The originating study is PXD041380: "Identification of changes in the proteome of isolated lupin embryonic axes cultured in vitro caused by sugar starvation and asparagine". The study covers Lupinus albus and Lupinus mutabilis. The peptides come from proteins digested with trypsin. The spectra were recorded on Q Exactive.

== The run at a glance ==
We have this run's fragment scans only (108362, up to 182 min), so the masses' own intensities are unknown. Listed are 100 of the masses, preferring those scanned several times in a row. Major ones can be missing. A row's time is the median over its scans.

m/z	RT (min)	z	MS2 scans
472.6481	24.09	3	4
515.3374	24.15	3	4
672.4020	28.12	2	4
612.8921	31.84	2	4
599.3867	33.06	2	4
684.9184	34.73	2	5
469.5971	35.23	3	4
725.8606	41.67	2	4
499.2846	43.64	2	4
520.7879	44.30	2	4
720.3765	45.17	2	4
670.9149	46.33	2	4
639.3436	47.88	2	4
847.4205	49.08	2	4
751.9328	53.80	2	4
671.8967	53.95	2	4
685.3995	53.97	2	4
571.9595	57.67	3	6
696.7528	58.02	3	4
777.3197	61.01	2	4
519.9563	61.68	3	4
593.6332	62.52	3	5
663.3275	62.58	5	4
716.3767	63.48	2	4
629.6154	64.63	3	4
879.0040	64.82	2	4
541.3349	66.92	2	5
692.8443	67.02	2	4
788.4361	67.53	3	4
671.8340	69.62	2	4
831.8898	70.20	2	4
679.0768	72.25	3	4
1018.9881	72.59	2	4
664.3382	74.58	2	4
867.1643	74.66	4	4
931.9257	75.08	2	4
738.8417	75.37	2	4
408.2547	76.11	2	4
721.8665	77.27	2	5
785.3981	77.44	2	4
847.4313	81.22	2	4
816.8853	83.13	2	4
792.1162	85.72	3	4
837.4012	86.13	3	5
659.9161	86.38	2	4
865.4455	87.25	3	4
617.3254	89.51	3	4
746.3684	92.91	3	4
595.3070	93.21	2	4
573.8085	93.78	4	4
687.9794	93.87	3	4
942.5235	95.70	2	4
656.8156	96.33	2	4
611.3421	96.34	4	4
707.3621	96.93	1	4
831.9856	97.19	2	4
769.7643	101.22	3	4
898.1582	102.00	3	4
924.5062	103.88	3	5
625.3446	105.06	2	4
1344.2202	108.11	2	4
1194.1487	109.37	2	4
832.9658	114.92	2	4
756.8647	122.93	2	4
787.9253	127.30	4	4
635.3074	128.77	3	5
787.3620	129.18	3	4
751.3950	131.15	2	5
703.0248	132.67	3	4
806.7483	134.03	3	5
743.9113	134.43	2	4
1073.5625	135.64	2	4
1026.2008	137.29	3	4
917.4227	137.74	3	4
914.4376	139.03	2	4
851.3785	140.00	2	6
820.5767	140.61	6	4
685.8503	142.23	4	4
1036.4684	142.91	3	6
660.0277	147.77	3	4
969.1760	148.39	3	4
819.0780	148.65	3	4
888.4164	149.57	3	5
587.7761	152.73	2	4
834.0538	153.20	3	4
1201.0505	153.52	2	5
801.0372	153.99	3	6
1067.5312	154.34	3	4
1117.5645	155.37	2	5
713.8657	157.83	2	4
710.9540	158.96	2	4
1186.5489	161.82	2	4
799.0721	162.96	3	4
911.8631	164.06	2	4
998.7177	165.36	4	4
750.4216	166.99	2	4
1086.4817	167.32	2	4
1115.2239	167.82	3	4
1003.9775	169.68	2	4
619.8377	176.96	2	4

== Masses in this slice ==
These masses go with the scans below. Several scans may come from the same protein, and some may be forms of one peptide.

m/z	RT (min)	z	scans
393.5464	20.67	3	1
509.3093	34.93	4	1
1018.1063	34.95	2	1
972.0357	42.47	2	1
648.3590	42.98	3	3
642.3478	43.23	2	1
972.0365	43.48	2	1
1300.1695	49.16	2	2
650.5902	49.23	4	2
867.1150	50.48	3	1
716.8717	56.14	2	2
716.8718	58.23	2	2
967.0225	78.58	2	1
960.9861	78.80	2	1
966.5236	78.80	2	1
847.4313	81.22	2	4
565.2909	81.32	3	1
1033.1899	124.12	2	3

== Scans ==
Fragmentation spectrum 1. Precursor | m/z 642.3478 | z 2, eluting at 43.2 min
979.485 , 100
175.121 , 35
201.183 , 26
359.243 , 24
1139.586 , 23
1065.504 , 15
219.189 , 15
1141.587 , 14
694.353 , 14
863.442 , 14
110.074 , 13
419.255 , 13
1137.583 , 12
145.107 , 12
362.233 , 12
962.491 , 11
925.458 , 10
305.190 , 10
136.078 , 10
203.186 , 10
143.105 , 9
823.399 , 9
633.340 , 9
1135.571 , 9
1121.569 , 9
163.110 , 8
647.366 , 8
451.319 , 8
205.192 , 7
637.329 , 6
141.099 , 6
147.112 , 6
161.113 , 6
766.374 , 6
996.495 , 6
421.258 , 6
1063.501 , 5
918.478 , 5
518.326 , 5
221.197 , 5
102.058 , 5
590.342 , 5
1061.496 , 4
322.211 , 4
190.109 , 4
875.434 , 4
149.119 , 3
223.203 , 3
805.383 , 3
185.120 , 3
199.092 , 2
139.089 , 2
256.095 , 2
Fragment ions: {"y1 +R": 175.121, "y3 +AL": 359.243, "y5 +YD": 637.329, "y6 +E": 766.374, "b1 +(itraq8)-N": 419.255, "b2 +V": 518.326, "b3 +E": 647.366, "b5 +YD": 925.458, "b6 +A": 996.495, "prec-H2O²⁺": 633.340, "immonium Y": 136.078}
Top candidate: (itraq8)-NVEYDALR, probability 99%
Source protein: ATP synthase subunit gamma (Lalb_Chr11g0061621, A0A6A4PQG5, Lupinus albus)

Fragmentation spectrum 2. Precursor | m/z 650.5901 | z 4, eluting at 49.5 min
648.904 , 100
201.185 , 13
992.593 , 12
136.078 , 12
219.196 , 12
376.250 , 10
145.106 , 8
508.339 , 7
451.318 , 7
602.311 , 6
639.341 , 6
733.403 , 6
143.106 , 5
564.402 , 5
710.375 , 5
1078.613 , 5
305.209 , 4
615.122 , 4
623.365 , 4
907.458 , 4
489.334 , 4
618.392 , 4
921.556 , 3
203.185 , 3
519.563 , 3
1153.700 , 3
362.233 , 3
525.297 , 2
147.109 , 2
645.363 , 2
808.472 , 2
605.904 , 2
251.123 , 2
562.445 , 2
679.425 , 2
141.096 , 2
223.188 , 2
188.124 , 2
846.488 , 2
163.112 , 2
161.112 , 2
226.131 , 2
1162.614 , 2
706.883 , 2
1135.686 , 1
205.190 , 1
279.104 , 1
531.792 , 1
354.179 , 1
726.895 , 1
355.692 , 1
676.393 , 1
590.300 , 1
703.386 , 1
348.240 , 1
Fragment ions: {"y1 +K(itraq8)": 451.318, "y2 +G": 508.339, "y3 +D": 623.365, "b1 +(itraq8)-G": 362.233, "b2 +Y": 525.297, "b3 +N": 639.341, "b4 +A": 710.375, "b8": 1162.614, "b10²⁺ +HI": 706.883, "b14²⁺": 907.458, "cleaved tag": 305.209}
Top candidate: (itraq8)-GYNAPQQVHITQGDYDGK(itraq8), probability 99%
Source protein: Purple acid phosphatase (Lalb_Chr13g0301431, A0A6A4PJU0, Lupinus albus)

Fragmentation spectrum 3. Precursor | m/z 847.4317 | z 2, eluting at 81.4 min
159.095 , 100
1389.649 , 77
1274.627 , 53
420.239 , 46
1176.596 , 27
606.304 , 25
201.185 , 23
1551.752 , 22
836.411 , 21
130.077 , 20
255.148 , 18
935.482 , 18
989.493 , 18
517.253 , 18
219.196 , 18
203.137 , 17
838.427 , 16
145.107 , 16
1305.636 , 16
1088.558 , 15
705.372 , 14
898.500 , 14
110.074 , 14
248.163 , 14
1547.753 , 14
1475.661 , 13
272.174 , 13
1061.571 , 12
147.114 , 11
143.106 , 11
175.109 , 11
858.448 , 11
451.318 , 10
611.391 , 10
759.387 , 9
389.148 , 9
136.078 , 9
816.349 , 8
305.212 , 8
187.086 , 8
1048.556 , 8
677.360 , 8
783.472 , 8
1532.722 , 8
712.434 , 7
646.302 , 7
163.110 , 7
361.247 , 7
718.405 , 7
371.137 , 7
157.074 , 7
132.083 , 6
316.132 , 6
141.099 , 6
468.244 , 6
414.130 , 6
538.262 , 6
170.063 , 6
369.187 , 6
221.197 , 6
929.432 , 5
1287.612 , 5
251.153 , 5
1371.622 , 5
Fragment ions: {"y2 +PR": 272.174, "y4 +MN": 517.253, "y5 +E": 646.302, "y6 +I": 759.387, "y7 +V": 858.448, "y8 +M": 989.493, "y9 +V": 1088.558, "y11 +GE": 1274.627, "b1 +(itraq8)-D": 420.239, "b3 +GE": 606.304, "b4 +V": 705.372, "b5 +M": 836.411, "b6 +V": 935.482, "b7 +I": 1048.556, "y2-NH3": 255.148, "y3-NH3": 369.187, "prec-H2O²⁺": 838.427, "cleaved tag": 305.212}
Top candidate: (itraq8)-DGEVMVIEMNPR, probability 99%
Source protein: Carbamoyl phosphate synthase arginine-specific large chain, chloroplastic (Lalb_Chr14g0374811, A0A6A5NNU8, Lupinus albus)

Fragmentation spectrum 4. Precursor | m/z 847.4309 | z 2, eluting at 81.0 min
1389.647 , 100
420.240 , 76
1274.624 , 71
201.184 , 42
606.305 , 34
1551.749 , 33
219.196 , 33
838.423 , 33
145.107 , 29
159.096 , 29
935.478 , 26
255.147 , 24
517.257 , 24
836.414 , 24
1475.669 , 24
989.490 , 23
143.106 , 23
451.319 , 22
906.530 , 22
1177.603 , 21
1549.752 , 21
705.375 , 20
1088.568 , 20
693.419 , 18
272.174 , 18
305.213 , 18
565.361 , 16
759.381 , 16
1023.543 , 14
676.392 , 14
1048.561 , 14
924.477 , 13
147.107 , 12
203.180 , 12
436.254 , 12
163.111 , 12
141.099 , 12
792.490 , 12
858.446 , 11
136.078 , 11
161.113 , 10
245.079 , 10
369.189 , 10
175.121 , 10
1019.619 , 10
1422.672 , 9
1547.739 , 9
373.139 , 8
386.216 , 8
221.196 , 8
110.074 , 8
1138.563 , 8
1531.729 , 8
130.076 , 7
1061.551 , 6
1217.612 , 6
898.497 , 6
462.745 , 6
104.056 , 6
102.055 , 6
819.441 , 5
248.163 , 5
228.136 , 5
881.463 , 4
Same precursor as scan 3 and at about the same time. The peaks in common include that scan's b7, y2, y4, y6, y7, y8, y9 and y11.
Fragment ions: {"y1 +R": 175.121, "y2 +P": 272.174, "y3 +N": 386.216, "y4 +M": 517.257, "y6 +IE": 759.381, "y7 +V": 858.446, "y8 +M": 989.490, "y9 +V": 1088.568, "y10 +E": 1217.612, "y11 +G": 1274.624, "b1 +(itraq8)-D": 420.240, "b3 +GE": 606.305, "b4 +V": 705.375, "b5 +M": 836.414, "b6 +V": 935.478, "b7 +I": 1048.561, "b8 +E": 1177.603, "b10 +MN": 1422.672, "y2-NH3": 255.147, "y3-NH3": 369.189, "prec-H2O²⁺": 838.423, "immonium E": 102.055, "immonium M": 104.056, "cleaved tag": 305.213}
Top candidate: (itraq8)-DGEVMVIEMNPR, probability 99%
Source protein: Carbamoyl phosphate synthase arginine-specific large chain, chloroplastic (Lalb_Chr14g0374811, A0A6A5NNU8, Lupinus albus)

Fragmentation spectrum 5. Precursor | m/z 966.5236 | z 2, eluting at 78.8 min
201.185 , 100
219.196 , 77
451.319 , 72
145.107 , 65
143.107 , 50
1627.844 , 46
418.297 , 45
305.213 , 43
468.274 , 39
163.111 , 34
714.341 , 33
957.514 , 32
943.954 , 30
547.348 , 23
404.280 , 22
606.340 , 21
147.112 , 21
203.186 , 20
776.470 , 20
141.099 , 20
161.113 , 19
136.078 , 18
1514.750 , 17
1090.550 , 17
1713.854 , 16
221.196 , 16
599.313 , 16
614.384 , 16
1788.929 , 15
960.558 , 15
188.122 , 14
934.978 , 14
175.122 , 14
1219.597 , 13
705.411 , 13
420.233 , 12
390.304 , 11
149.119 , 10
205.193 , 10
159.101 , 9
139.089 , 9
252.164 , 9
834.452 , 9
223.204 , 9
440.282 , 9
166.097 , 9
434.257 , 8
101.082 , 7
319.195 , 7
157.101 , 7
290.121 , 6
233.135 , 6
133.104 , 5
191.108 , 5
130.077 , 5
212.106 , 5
Fragment ions: {"y1 +K(itraq8)": 451.319, "y2 +Y": 614.384, "y5 +DEV": 957.514, "y9": 1514.750, "b1 +(itraq8)-I": 418.297, "b2 +E": 547.348, "b6": 1090.550, "b7 +E": 1219.597, "a1": 390.304, "immonium Y": 136.078, "cleaved tag": 305.213}
Top candidate: (itraq8)-IEWNQDEVYK(itraq8), probability 85%
Source protein: Sulfhydryl oxidase (Lalb_Chr02g0145561, A0A6A4QY33, Lupinus albus)

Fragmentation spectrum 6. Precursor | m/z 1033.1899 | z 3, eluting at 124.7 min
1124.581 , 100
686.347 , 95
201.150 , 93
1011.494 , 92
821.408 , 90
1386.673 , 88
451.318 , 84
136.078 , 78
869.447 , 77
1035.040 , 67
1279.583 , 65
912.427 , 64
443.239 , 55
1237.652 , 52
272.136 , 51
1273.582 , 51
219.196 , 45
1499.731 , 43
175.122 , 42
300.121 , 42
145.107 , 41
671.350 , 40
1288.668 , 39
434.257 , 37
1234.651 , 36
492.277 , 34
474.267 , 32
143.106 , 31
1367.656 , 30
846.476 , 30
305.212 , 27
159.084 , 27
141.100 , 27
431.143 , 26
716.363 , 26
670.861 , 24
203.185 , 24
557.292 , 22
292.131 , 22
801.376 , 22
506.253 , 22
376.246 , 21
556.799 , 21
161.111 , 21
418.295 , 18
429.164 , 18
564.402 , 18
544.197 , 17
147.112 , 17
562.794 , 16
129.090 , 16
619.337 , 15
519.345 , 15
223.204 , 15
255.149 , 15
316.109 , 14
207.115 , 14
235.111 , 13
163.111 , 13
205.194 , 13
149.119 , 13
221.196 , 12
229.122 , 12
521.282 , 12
Fragment ions: {"y1 +R": 175.122, "y4 +LAD": 474.267, "y6 +PD": 686.347, "y7 +D": 801.376, "b1 +(itraq8)-E": 434.257, "b5": 912.427, "b6 +V": 1011.494, "b7 +I": 1124.581, "b8 +L": 1237.652, "y2-H2O": 272.136, "y4-NH3²⁺": 229.122, "TDPD internal": 429.164, "immonium Y": 136.078, "cleaved tag": 305.212}
Top candidate: (itraq8)-EEGYEVILINSNPATIM(ox)TDPDLADR with an M+1 precursor, probability 85%
Source protein: Carbamoyl phosphate synthase arginine-specific large chain, chloroplastic (Lalb_Chr14g0374811, A0A6A5NNU8, Lupinus albus)

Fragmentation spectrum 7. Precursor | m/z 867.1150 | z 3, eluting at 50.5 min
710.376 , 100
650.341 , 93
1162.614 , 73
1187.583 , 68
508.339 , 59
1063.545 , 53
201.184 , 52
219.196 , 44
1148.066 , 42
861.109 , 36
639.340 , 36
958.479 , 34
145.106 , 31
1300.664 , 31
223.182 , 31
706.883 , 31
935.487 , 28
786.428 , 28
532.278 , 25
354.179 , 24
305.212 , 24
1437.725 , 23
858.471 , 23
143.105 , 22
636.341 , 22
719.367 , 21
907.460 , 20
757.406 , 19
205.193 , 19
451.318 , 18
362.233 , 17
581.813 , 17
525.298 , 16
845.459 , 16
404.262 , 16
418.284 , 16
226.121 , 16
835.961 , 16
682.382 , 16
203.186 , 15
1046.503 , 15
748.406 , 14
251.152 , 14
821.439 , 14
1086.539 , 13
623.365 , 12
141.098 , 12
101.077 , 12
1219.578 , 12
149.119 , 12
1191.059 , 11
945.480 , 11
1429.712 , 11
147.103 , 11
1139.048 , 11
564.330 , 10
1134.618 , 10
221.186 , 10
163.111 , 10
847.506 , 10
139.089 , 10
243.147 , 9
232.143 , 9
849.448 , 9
Same neutral mass as scan 2, in a different charge state. Recurring here: scan 2's b3, b4, b8, b10²⁺, b14²⁺, y1, y2 and y3.
Fragment ions: {"y1 +K(itraq8)": 451.318, "y2 +G": 508.339, "y3 +D": 623.365, "y4 +Y": 786.428, "y6 +GD": 958.479, "y7 +Q": 1086.539, "y8 +T": 1187.583, "y9 +I": 1300.664, "y10 +H": 1437.725, "y10²⁺": 719.367, "y14²⁺": 945.480, "b1 +(itraq8)-G": 362.233, "b2 +Y": 525.298, "b3 +N": 639.340, "b4 +A": 710.376, "b6 +PQ": 935.487, "b7 +Q": 1063.545, "b8 +V": 1162.614, "b9²⁺ +H": 650.341, "b10²⁺ +I": 706.883, "b11²⁺ +T": 757.406, "b12²⁺ +Q": 821.439, "b14²⁺ +GD": 907.460, "b16²⁺ +YD": 1046.503, "b11-H2O²⁺": 748.406, "a4": 682.382, "a8": 1134.618, "prec-H2O³⁺": 861.109, "HI internal": 251.152, "PQQ internal": 354.179, "cleaved tag": 305.212}
Top candidate: (itraq8)-GYNAPQQVHITQGDYDGK(itraq8), probability 99%
Source protein: Purple acid phosphatase (Lalb_Chr13g0301431, A0A6A4PJU0, Lupinus albus)

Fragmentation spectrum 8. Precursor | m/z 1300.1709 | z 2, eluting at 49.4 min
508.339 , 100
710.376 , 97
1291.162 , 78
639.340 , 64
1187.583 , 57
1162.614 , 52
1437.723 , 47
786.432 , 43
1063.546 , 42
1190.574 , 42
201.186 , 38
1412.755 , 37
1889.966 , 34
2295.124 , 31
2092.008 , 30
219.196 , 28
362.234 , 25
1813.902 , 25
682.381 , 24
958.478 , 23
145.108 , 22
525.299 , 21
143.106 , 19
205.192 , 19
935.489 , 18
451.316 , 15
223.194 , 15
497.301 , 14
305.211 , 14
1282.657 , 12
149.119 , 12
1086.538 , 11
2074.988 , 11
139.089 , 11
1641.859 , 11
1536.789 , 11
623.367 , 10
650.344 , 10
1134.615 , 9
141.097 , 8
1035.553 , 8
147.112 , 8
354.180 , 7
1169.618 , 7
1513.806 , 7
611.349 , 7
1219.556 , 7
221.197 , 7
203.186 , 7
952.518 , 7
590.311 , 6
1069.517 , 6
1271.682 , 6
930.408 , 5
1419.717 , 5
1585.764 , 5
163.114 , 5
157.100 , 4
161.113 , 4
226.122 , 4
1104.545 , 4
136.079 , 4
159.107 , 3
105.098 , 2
The same neutral mass as scan 2, in a different charge state and at about the same time. Recurring here: scan 2's b1, b2, b3, b4, b8, y1, y2 and y3.
Fragment ions: {"y1 +K(itraq8)": 451.316, "y2 +G": 508.339, "y3 +D": 623.367, "y4 +Y": 786.432, "y6 +GD": 958.478, "y7 +Q": 1086.538, "y8 +T": 1187.583, "y10 +HI": 1437.723, "y11 +V": 1536.789, "y14 +PQQ": 1889.966, "b1 +(itraq8)-G": 362.234, "b2 +Y": 525.299, "b3 +N": 639.340, "b4 +A": 710.376, "b6 +PQ": 935.489, "b7 +Q": 1063.546, "b8 +V": 1162.614, "b9²⁺ +H": 650.344, "b10 +I": 1412.755, "b11 +T": 1513.806, "b12 +Q": 1641.859, "b14 +GD": 1813.902, "b16 +YD": 2092.008, "y7-NH3": 1069.517, "y10-H2O": 1419.717, "b9-NH3": 1282.657, "b16-NH3": 2074.988, "a2": 497.301, "a3": 611.349, "a4": 682.381, "a7": 1035.553, "a8": 1134.615, "prec-H2O²⁺": 1291.162, "PQQ internal": 354.180, "cleaved tag": 305.211}
Top candidate: (itraq8)-GYNAPQQVHITQGDYDGK(itraq8), probability 99%
Source protein: Purple acid phosphatase (Lalb_Chr13g0301431, A0A6A4PJU0, Lupinus albus)

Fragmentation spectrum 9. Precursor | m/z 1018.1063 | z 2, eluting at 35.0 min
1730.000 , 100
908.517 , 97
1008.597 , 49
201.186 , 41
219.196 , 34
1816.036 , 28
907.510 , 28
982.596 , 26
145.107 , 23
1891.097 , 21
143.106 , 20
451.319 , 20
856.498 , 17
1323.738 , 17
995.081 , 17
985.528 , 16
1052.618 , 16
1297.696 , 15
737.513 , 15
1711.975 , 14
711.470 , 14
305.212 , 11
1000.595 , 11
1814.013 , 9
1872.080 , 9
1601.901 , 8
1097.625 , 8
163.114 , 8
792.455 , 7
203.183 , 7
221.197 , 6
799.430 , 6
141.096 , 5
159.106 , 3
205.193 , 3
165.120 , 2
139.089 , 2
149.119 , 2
Fragment ions: {"y1 +K(itraq8)": 451.319, "y3 +LF": 711.470, "y5 +RD": 982.596, "y6 +D": 1097.625, "y8 +AE": 1297.696, "b1 +(itraq8)-K(itraq8)": 737.513, "b4 +AED": 1052.618, "b6 +RD": 1323.738, "b8²⁺ +LF": 792.455, "prec-H2O²⁺": 1008.597, "cleaved tag": 305.212}
Top candidate: (itraq8)-K(itraq8)AEDRDLFK(itraq8) with an M+1 precursor, probability 99%
Source protein: Carbamoyl phosphate synthase arginine-specific large chain, chloroplastic (Lalb_Chr14g0374811, A0A6A5NNU8, Lupinus albus)

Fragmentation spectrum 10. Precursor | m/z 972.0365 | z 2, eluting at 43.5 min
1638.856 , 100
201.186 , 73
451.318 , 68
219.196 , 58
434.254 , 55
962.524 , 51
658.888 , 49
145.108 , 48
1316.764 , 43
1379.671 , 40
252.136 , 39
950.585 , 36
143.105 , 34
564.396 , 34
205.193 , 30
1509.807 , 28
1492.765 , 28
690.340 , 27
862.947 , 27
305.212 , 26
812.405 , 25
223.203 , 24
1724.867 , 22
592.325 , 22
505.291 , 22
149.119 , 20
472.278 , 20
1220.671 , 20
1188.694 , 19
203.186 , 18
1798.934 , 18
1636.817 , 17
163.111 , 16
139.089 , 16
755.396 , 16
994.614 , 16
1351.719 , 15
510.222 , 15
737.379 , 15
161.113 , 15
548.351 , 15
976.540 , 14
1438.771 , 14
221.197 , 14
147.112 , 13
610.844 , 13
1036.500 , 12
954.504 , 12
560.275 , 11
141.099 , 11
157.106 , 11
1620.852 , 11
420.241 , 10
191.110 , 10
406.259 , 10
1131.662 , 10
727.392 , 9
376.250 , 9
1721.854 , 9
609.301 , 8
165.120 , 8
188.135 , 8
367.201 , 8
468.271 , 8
Fragment ions: {"y1 +K(itraq8)": 451.318, "y2 +I": 564.396, "y6": 994.614, "y7 +H": 1131.662, "y8 +G": 1188.694, "y10 +SY": 1438.771, "y11 +A": 1509.807, "b1 +(itraq8)-E": 434.254, "b2 +A": 505.291, "b3 +S": 592.325, "b4 +Y": 755.396, "b5 +G": 812.405, "b7 +HS": 1036.500, "b10 +TLE": 1379.671, "b10²⁺": 690.340, "b11 +I": 1492.765, "b4-H2O": 737.379, "b8-H2O²⁺": 560.275, "a1": 406.259, "a4": 727.392, "cleaved tag": 305.212}
Top candidate: (itraq8)-EASYGHSTLEIK(itraq8), probability 99%
Source protein: Purple acid phosphatase (Lalb_Chr13g0301431, A0A6A4PJU0, Lupinus albus)

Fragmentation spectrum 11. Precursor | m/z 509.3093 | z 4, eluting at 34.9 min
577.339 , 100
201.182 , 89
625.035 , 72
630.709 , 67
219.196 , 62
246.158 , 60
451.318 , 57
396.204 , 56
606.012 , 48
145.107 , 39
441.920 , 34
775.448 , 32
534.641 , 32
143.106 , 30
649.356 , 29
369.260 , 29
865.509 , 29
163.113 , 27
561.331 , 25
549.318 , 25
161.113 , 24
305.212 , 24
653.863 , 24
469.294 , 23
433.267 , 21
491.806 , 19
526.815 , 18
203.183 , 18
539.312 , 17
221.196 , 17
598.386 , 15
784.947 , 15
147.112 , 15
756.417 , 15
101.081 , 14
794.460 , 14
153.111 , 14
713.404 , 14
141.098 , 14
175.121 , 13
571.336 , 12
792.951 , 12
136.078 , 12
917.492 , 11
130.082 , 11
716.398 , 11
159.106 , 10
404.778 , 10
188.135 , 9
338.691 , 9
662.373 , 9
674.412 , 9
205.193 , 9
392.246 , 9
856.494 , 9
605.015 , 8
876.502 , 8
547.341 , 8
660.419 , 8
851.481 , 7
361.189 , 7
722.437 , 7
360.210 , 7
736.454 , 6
Fragment ions: {"y1 +K(itraq8)": 451.318, "y2 +F": 598.386, "y5²⁺ +RDL": 491.806, "y6²⁺ +D": 549.318, "y8²⁺ +AE": 649.356, "b1²⁺ +(itraq8)-K(itraq8)": 369.260, "b2²⁺ +A": 404.778, "b4²⁺ +ED": 526.815, "b6²⁺ +RD": 662.373, "b6³⁺": 441.920, "b6-NH3²⁺": 653.863, "cleaved tag": 305.212}
Top candidate: (itraq8)-K(itraq8)AEDRDLFK(itraq8), probability 99%
Source protein: Carbamoyl phosphate synthase arginine-specific large chain, chloroplastic (Lalb_Chr14g0374811, A0A6A5NNU8, Lupinus albus)

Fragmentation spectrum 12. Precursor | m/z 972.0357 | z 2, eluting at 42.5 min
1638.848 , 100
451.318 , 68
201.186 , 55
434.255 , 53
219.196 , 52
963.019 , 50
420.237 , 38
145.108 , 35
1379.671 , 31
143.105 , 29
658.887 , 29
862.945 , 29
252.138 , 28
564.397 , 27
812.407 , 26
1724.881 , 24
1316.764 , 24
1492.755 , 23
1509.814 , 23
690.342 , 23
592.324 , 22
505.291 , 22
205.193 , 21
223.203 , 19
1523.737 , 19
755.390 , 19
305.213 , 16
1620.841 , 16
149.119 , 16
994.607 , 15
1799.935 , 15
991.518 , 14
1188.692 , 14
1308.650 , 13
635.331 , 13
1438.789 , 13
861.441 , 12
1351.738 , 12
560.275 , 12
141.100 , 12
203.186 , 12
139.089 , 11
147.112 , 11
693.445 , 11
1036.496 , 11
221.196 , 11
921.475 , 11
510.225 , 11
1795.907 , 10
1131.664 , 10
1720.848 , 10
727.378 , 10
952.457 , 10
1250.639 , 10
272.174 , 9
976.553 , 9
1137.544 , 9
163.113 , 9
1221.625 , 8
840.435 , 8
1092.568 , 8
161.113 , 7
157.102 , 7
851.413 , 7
The same precursor as scan 10. Recurring here: that scan's b11, y1, y2, y6, y7, y8, y10 and y11.
Fragment ions: {"y1 +K(itraq8)": 451.318, "y2 +I": 564.397, "y3 +E": 693.445, "y6 +STL": 994.607, "y7 +H": 1131.664, "y8 +G": 1188.692, "y9 +Y": 1351.738, "y10 +S": 1438.789, "y11 +A": 1509.814, "b1 +(itraq8)-E": 434.255, "b2 +A": 505.291, "b3 +S": 592.324, "b4 +Y": 755.390, "b5 +G": 812.407, "b7 +HS": 1036.496, "b8 +T": 1137.544, "b9 +L": 1250.639, "b10 +E": 1379.671, "b10²⁺": 690.342, "b11 +I": 1492.755, "b8-H2O²⁺": 560.275, "prec-H2O²⁺": 963.019, "cleaved tag": 305.213}
Top candidate: (itraq8)-EASYGHSTLEIK(itraq8), probability 99%
Source protein: Purple acid phosphatase (Lalb_Chr13g0301431, A0A6A4PJU0, Lupinus albus)

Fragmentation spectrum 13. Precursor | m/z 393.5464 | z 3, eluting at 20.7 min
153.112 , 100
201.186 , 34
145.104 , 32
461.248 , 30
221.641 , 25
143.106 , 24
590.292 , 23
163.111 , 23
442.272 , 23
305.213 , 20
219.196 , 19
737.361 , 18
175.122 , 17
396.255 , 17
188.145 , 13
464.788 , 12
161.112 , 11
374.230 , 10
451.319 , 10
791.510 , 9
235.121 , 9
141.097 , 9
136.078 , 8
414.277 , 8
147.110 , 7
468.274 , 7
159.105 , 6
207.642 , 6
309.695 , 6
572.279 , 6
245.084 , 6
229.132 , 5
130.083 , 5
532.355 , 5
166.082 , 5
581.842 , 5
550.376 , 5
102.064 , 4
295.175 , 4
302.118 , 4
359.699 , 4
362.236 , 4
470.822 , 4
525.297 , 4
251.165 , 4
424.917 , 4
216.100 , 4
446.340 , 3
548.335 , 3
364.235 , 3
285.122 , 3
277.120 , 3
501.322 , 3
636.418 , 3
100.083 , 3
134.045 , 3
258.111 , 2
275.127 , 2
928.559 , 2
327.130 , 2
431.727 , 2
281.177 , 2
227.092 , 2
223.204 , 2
Fragment ions: {"y1 +R": 175.122, "y5": 461.248, "y6 +E": 590.292, "y7 +F": 737.361, "b1 +(itraq8)-H": 442.272, "b1²⁺": 221.641, "b2²⁺ +F": 295.175, "b3²⁺ +E": 359.699, "b5²⁺ +SG": 431.727, "y2-NH3": 229.132, "y6-H2O": 572.279, "a1": 414.277, "SGA internal": 216.100, "cleaved tag": 305.213}
Top candidate: (itraq8)-HFESGAAR, probability 99%
Source protein: aspartate carbamoyltransferase (Lalb_Chr12g0209021, A0A6A5M1A2, Lupinus albus)

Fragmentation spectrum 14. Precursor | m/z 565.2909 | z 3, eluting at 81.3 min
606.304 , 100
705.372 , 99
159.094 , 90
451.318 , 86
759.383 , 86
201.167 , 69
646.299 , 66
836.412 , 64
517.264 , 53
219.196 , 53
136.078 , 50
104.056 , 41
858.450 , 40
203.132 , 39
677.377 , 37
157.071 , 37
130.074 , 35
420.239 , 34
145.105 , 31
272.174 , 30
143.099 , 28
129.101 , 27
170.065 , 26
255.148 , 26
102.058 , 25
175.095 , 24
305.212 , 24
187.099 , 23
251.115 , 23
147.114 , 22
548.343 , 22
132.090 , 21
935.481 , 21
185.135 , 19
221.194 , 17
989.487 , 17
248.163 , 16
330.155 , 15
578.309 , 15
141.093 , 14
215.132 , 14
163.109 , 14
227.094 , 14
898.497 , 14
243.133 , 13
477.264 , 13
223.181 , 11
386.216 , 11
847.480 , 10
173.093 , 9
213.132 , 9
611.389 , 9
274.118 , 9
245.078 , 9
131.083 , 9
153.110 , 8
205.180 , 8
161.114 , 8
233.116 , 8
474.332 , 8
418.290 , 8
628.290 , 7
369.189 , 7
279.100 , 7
The same neutral mass as scan 3, in a different charge state and at about the same time. Shared peaks include scan 3's b4, b5, b6, y2, y5, y6, y7 and y8.
Fragment ions: {"y2 +PR": 272.174, "y3 +N": 386.216, "y5 +EM": 646.299, "y6 +I": 759.383, "y7 +V": 858.450, "y8 +M": 989.487, "b1 +(itraq8)-D": 420.239, "b2 +G": 477.264, "b3 +E": 606.304, "b4 +V": 705.372, "b5 +M": 836.412, "b6 +V": 935.481, "y2-NH3": 255.148, "y3-NH3": 369.189, "y5-H2O": 628.290, "a3": 578.309, "a4": 677.377, "IE internal": 243.133, "cleaved tag": 305.212}
Top candidate: (itraq8)-DGEVMVIEMNPR, probability 99%
Source protein: Carbamoyl phosphate synthase arginine-specific large chain, chloroplastic (Lalb_Chr14g0374811, A0A6A5NNU8, Lupinus albus)

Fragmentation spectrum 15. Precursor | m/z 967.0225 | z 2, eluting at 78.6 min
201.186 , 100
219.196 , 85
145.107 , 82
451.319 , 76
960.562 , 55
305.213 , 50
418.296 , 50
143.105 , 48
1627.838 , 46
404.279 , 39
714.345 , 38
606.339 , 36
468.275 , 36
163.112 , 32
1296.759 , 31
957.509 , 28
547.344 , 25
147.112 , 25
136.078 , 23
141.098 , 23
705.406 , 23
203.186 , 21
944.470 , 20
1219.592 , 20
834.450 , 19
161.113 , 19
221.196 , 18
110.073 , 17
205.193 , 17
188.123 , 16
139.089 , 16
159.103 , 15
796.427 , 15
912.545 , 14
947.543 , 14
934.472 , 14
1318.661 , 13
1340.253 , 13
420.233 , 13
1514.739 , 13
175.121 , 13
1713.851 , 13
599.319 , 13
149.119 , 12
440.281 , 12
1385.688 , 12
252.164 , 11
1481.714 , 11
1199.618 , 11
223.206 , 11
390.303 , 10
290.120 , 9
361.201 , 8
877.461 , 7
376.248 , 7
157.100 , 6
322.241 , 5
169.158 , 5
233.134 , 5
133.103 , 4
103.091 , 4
Fragment ions: {"y1 +K(itraq8)": 451.319, "y5": 957.509, "y7 +NQ": 1199.618, "y8 +W": 1385.688, "y9 +E": 1514.739, "b1 +(itraq8)-I": 418.296, "b2 +E": 547.344, "b7": 1219.592, "b8 +V": 1318.661, "b9 +Y": 1481.714, "a1": 390.303, "immonium Y": 136.078, "cleaved tag": 305.213}
Top candidate: (itraq8)-IEWNQDEVYK(itraq8) with an M+1 precursor, probability 99%
Source protein: Sulfhydryl oxidase (Lalb_Chr02g0145561, A0A6A4QY33, Lupinus albus)

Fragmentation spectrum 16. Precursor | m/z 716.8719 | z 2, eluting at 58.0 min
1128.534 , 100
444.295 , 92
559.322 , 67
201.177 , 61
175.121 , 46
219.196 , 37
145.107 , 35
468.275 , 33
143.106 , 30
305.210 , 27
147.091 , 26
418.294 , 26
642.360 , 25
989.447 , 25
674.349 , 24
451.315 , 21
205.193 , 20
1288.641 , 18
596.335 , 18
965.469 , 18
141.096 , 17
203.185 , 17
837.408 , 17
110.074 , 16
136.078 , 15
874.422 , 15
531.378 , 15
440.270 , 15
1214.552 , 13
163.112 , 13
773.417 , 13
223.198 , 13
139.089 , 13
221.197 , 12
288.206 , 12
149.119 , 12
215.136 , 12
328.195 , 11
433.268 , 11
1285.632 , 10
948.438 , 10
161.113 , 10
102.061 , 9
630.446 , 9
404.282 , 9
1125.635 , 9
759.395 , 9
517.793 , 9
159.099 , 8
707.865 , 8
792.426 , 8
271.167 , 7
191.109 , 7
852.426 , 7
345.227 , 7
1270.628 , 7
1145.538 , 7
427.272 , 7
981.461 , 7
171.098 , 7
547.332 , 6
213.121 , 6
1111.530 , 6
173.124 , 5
Fragment ions: {"y1 +R": 175.121, "y2 +L": 288.206, "y3 +G": 345.227, "y4 +V": 444.295, "y5 +D": 559.322, "y6 +N(deam)": 674.349, "y7 +Y": 837.408, "y8 +Q": 965.469, "b1 +(itraq8)-Y": 468.275, "b2 +Q": 596.335, "b3 +Y": 759.395, "b4 +N(deam)": 874.422, "b5 +D": 989.447, "b7 +VG": 1145.538, "y3-NH3": 328.195, "y4-NH3": 427.272, "y8-NH3": 948.438, "b7-NH3": 1128.534, "prec-H2O²⁺": 707.865, "immonium Y": 136.078, "cleaved tag": 305.210}
Top candidate: (itraq8)-YQYN(deam)DVGLR, probability 99%
Source protein: Purple acid phosphatase (Lalb_Chr13g0301431, A0A6A4PJU0, Lupinus albus)

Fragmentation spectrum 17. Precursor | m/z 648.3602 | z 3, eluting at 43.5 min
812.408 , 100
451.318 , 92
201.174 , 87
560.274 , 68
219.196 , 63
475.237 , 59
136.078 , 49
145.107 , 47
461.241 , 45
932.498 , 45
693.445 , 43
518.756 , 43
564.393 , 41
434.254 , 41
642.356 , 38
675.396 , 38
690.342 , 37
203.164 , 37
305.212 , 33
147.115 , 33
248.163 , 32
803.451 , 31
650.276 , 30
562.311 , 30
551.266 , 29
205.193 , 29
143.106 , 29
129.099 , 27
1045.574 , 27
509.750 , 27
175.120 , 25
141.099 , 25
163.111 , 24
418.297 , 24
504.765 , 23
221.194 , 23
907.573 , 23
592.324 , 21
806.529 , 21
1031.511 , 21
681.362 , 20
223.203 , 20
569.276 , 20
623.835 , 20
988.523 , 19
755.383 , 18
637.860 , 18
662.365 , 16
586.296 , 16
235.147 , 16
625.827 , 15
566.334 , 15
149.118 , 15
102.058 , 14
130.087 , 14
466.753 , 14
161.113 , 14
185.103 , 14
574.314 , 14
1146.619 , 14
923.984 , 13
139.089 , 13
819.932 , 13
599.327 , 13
The same neutral mass as scan 10, in a different charge state and at about the same time. The peaks in common include that scan's b1, b3, b4, b5, b10²⁺ and y1.
Fragment ions: {"y1 +K(itraq8)": 451.318, "y3 +EI": 693.445, "y4 +L": 806.529, "y5 +T": 907.573, "y7²⁺ +HS": 566.334, "b1 +(itraq8)-E": 434.254, "b3 +AS": 592.324, "b4 +Y": 755.383, "b5 +G": 812.408, "b6²⁺ +H": 475.237, "b7²⁺ +S": 518.756, "b8²⁺ +T": 569.276, "b10²⁺ +LE": 690.342, "b3-H2O": 574.314, "b7-H2O²⁺": 509.750, "b8-H2O²⁺": 560.274, "prec-H2O³⁺": 642.356, "cleaved tag": 305.212}
Top candidate: (itraq8)-EASYGHSTLEIK(itraq8), probability 99%
Source protein: Purple acid phosphatase (Lalb_Chr13g0301431, A0A6A4PJU0, Lupinus albus)

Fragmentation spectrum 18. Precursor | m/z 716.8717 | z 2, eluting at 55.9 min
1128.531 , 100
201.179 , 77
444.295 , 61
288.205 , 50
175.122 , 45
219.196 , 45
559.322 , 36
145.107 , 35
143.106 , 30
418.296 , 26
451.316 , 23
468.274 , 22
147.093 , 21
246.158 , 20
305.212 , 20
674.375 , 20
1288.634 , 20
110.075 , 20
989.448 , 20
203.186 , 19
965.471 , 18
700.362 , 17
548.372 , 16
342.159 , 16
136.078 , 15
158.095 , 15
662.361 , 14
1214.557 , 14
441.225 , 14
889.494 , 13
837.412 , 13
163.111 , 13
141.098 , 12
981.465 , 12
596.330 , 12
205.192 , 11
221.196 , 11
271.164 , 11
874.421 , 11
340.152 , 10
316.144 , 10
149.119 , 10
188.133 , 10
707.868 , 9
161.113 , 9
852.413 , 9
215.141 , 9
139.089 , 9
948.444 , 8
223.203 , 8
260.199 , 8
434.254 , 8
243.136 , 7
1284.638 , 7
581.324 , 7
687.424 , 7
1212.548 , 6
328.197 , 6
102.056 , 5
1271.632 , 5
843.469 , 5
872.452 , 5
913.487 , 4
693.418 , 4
Same precursor as scan 16, but 2 min earlier. Shared peaks include scan 16's b4, b5, y1, y2, y4, y5, y7 and y8.
Fragment ions: {"y1 +R": 175.122, "y2 +L": 288.205, "y4 +VG": 444.295, "y5 +D": 559.322, "y7 +YN(deam)": 837.412, "y8 +Q": 965.471, "b1 +(itraq8)-Y": 468.274, "b2 +Q": 596.330, "b4 +YN(deam)": 874.421, "b5 +D": 989.448, "y1-NH3": 158.095, "y3-NH3": 328.197, "y8-NH3": 948.444, "b7-NH3": 1128.531, "prec-H2O²⁺": 707.868, "immonium Y": 136.078, "cleaved tag": 305.212}
Top candidate: (itraq8)-YQYN(deam)DVGLR, probability 99%
Source protein: Purple acid phosphatase (Lalb_Chr13g0301431, A0A6A4PJU0, Lupinus albus)

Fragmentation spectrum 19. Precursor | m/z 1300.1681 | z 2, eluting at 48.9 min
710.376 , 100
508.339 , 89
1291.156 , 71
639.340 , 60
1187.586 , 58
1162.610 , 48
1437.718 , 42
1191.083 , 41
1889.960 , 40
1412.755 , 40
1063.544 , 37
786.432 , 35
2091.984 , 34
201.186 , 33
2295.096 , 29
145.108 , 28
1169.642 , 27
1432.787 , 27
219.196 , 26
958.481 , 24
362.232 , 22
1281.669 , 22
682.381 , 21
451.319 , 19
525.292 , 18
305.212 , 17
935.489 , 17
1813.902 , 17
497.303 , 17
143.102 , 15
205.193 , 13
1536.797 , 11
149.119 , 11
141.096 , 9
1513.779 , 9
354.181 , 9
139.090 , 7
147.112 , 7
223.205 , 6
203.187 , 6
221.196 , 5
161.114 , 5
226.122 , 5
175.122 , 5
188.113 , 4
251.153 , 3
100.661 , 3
The same neutral mass as scan 7, at another charge, but 2 min earlier. The peaks in common include that scan's b7, b8, y1, y2, y4, y6, y8 and y10.
Fragment ions: {"y1 +K(itraq8)": 451.319, "y2 +G": 508.339, "y4 +YD": 786.432, "y6 +GD": 958.481, "y8 +TQ": 1187.586, "y10 +HI": 1437.718, "y11 +V": 1536.797, "y14 +PQQ": 1889.960, "b1 +(itraq8)-G": 362.232, "b2 +Y": 525.292, "b3 +N": 639.340, "b4 +A": 710.376, "b6 +PQ": 935.489, "b7 +Q": 1063.544, "b8 +V": 1162.610, "b10 +HI": 1412.755, "b11 +T": 1513.779, "b14 +QGD": 1813.902, "b16 +YD": 2091.984, "b9-H2O": 1281.669, "a2": 497.303, "a4": 682.381, "prec-H2O²⁺": 1291.156, "cleaved tag": 305.212}
Top candidate: (itraq8)-GYNAPQQVHITQGDYDGK(itraq8), probability 99%
Source protein: Purple acid phosphatase (Lalb_Chr13g0301431, A0A6A4PJU0, Lupinus albus)

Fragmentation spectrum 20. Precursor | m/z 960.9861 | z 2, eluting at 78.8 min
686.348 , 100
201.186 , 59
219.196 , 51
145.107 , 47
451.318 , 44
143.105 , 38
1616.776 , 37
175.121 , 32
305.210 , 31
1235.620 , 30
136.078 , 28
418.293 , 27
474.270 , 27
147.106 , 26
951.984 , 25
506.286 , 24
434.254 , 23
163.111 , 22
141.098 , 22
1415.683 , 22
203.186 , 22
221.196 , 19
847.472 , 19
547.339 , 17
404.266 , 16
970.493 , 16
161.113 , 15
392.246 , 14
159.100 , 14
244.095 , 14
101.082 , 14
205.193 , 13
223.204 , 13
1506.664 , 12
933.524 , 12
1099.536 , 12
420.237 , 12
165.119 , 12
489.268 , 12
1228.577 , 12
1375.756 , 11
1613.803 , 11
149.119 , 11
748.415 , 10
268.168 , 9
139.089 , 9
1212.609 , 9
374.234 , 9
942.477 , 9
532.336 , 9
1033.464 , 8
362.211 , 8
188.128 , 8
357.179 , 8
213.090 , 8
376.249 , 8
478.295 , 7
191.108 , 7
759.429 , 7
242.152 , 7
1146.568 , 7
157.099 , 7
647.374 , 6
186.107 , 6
Fragment ions: {"y1 +R": 175.121, "y4 +LAD": 474.270, "y6 +PD": 686.348, "y9 +MTD": 1033.464, "y10 +I": 1146.568, "y13 +PAT": 1415.683, "b1 +(itraq8)-S": 392.246, "b2 +N": 506.286, "b9": 1235.620, "b2-NH3": 489.268, "b13-H2O": 1613.803, "a2": 478.295, "prec-H2O²⁺": 951.984}
Top candidate: (itraq8)-SNPATIMTDPDLADR, probability 99%
Source protein: Carbamoyl phosphate synthase arginine-specific large chain, chloroplastic (Lalb_Chr14g0374811, A0A6A5NNU8, Lupinus albus)

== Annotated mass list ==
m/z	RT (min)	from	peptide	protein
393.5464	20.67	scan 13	(itraq8)-HFESGAAR	aspartate carbamoyltransferase (A0A6A5M1A2)
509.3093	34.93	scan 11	(itraq8)-K(itraq8)AEDRDLFK(itraq8)	Carbamoyl phosphate synthase arginine-specific large chain, chloroplastic (A0A6A5NNU8)
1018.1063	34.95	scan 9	(itraq8)-K(itraq8)AEDRDLFK(itraq8) with an M+1 precursor	Carbamoyl phosphate synthase arginine-specific large chain, chloroplastic (A0A6A5NNU8)
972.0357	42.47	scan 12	(itraq8)-EASYGHSTLEIK(itraq8)	Purple acid phosphatase (A0A6A4PJU0)
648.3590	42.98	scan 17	(itraq8)-EASYGHSTLEIK(itraq8)	Purple acid phosphatase (A0A6A4PJU0)
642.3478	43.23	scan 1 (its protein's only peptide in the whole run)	(itraq8)-NVEYDALR	ATP synthase subunit gamma (A0A6A4PQG5) (rests on one peptide)
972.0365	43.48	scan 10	(itraq8)-EASYGHSTLEIK(itraq8)	Purple acid phosphatase (A0A6A4PJU0)
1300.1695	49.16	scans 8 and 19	(itraq8)-GYNAPQQVHITQGDYDGK(itraq8)	Purple acid phosphatase (A0A6A4PJU0)
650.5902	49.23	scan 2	(itraq8)-GYNAPQQVHITQGDYDGK(itraq8)	Purple acid phosphatase (A0A6A4PJU0)
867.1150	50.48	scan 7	(itraq8)-GYNAPQQVHITQGDYDGK(itraq8)	Purple acid phosphatase (A0A6A4PJU0)
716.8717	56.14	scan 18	(itraq8)-YQYN(deam)DVGLR	Purple acid phosphatase (A0A6A4PJU0)
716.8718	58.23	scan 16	(itraq8)-YQYN(deam)DVGLR	Purple acid phosphatase (A0A6A4PJU0)
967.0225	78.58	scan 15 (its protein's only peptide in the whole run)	(itraq8)-IEWNQDEVYK(itraq8) with an M+1 precursor	Sulfhydryl oxidase (A0A6A4QY33) (rests on one peptide)
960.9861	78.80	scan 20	(itraq8)-SNPATIMTDPDLADR	Carbamoyl phosphate synthase arginine-specific large chain, chloroplastic (A0A6A5NNU8)
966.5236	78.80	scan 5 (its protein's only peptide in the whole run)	(itraq8)-IEWNQDEVYK(itraq8)	Sulfhydryl oxidase (A0A6A4QY33) (rests on one peptide)
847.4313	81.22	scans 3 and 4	(itraq8)-DGEVMVIEMNPR	Carbamoyl phosphate synthase arginine-specific large chain, chloroplastic (A0A6A5NNU8)
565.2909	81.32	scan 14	(itraq8)-DGEVMVIEMNPR	Carbamoyl phosphate synthase arginine-specific large chain, chloroplastic (A0A6A5NNU8)
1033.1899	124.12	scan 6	(itraq8)-EEGYEVILINSNPATIM(ox)TDPDLADR with an M+1 precursor	Carbamoyl phosphate synthase arginine-specific large chain, chloroplastic (A0A6A5NNU8)

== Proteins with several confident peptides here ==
- Scans 2, 7, 8, 10, 12, 16, 17, 18 and 19: 3 peptides of Purple acid phosphatase (Lalb_Chr13g0301431, A0A6A4PJU0, Lupinus albus). These scans cover residues 52-69, 198-206 and 412-423 of its 477 residues.
- Scans 3, 4, 6, 9, 11, 14 and 20: 4 peptides of Carbamoyl phosphate synthase arginine-specific large chain, chloroplastic (Lalb_Chr14g0374811, A0A6A5NNU8, Lupinus albus). These scans cover residues 120-144, 206-214 and 374-385 of its 1173 residues.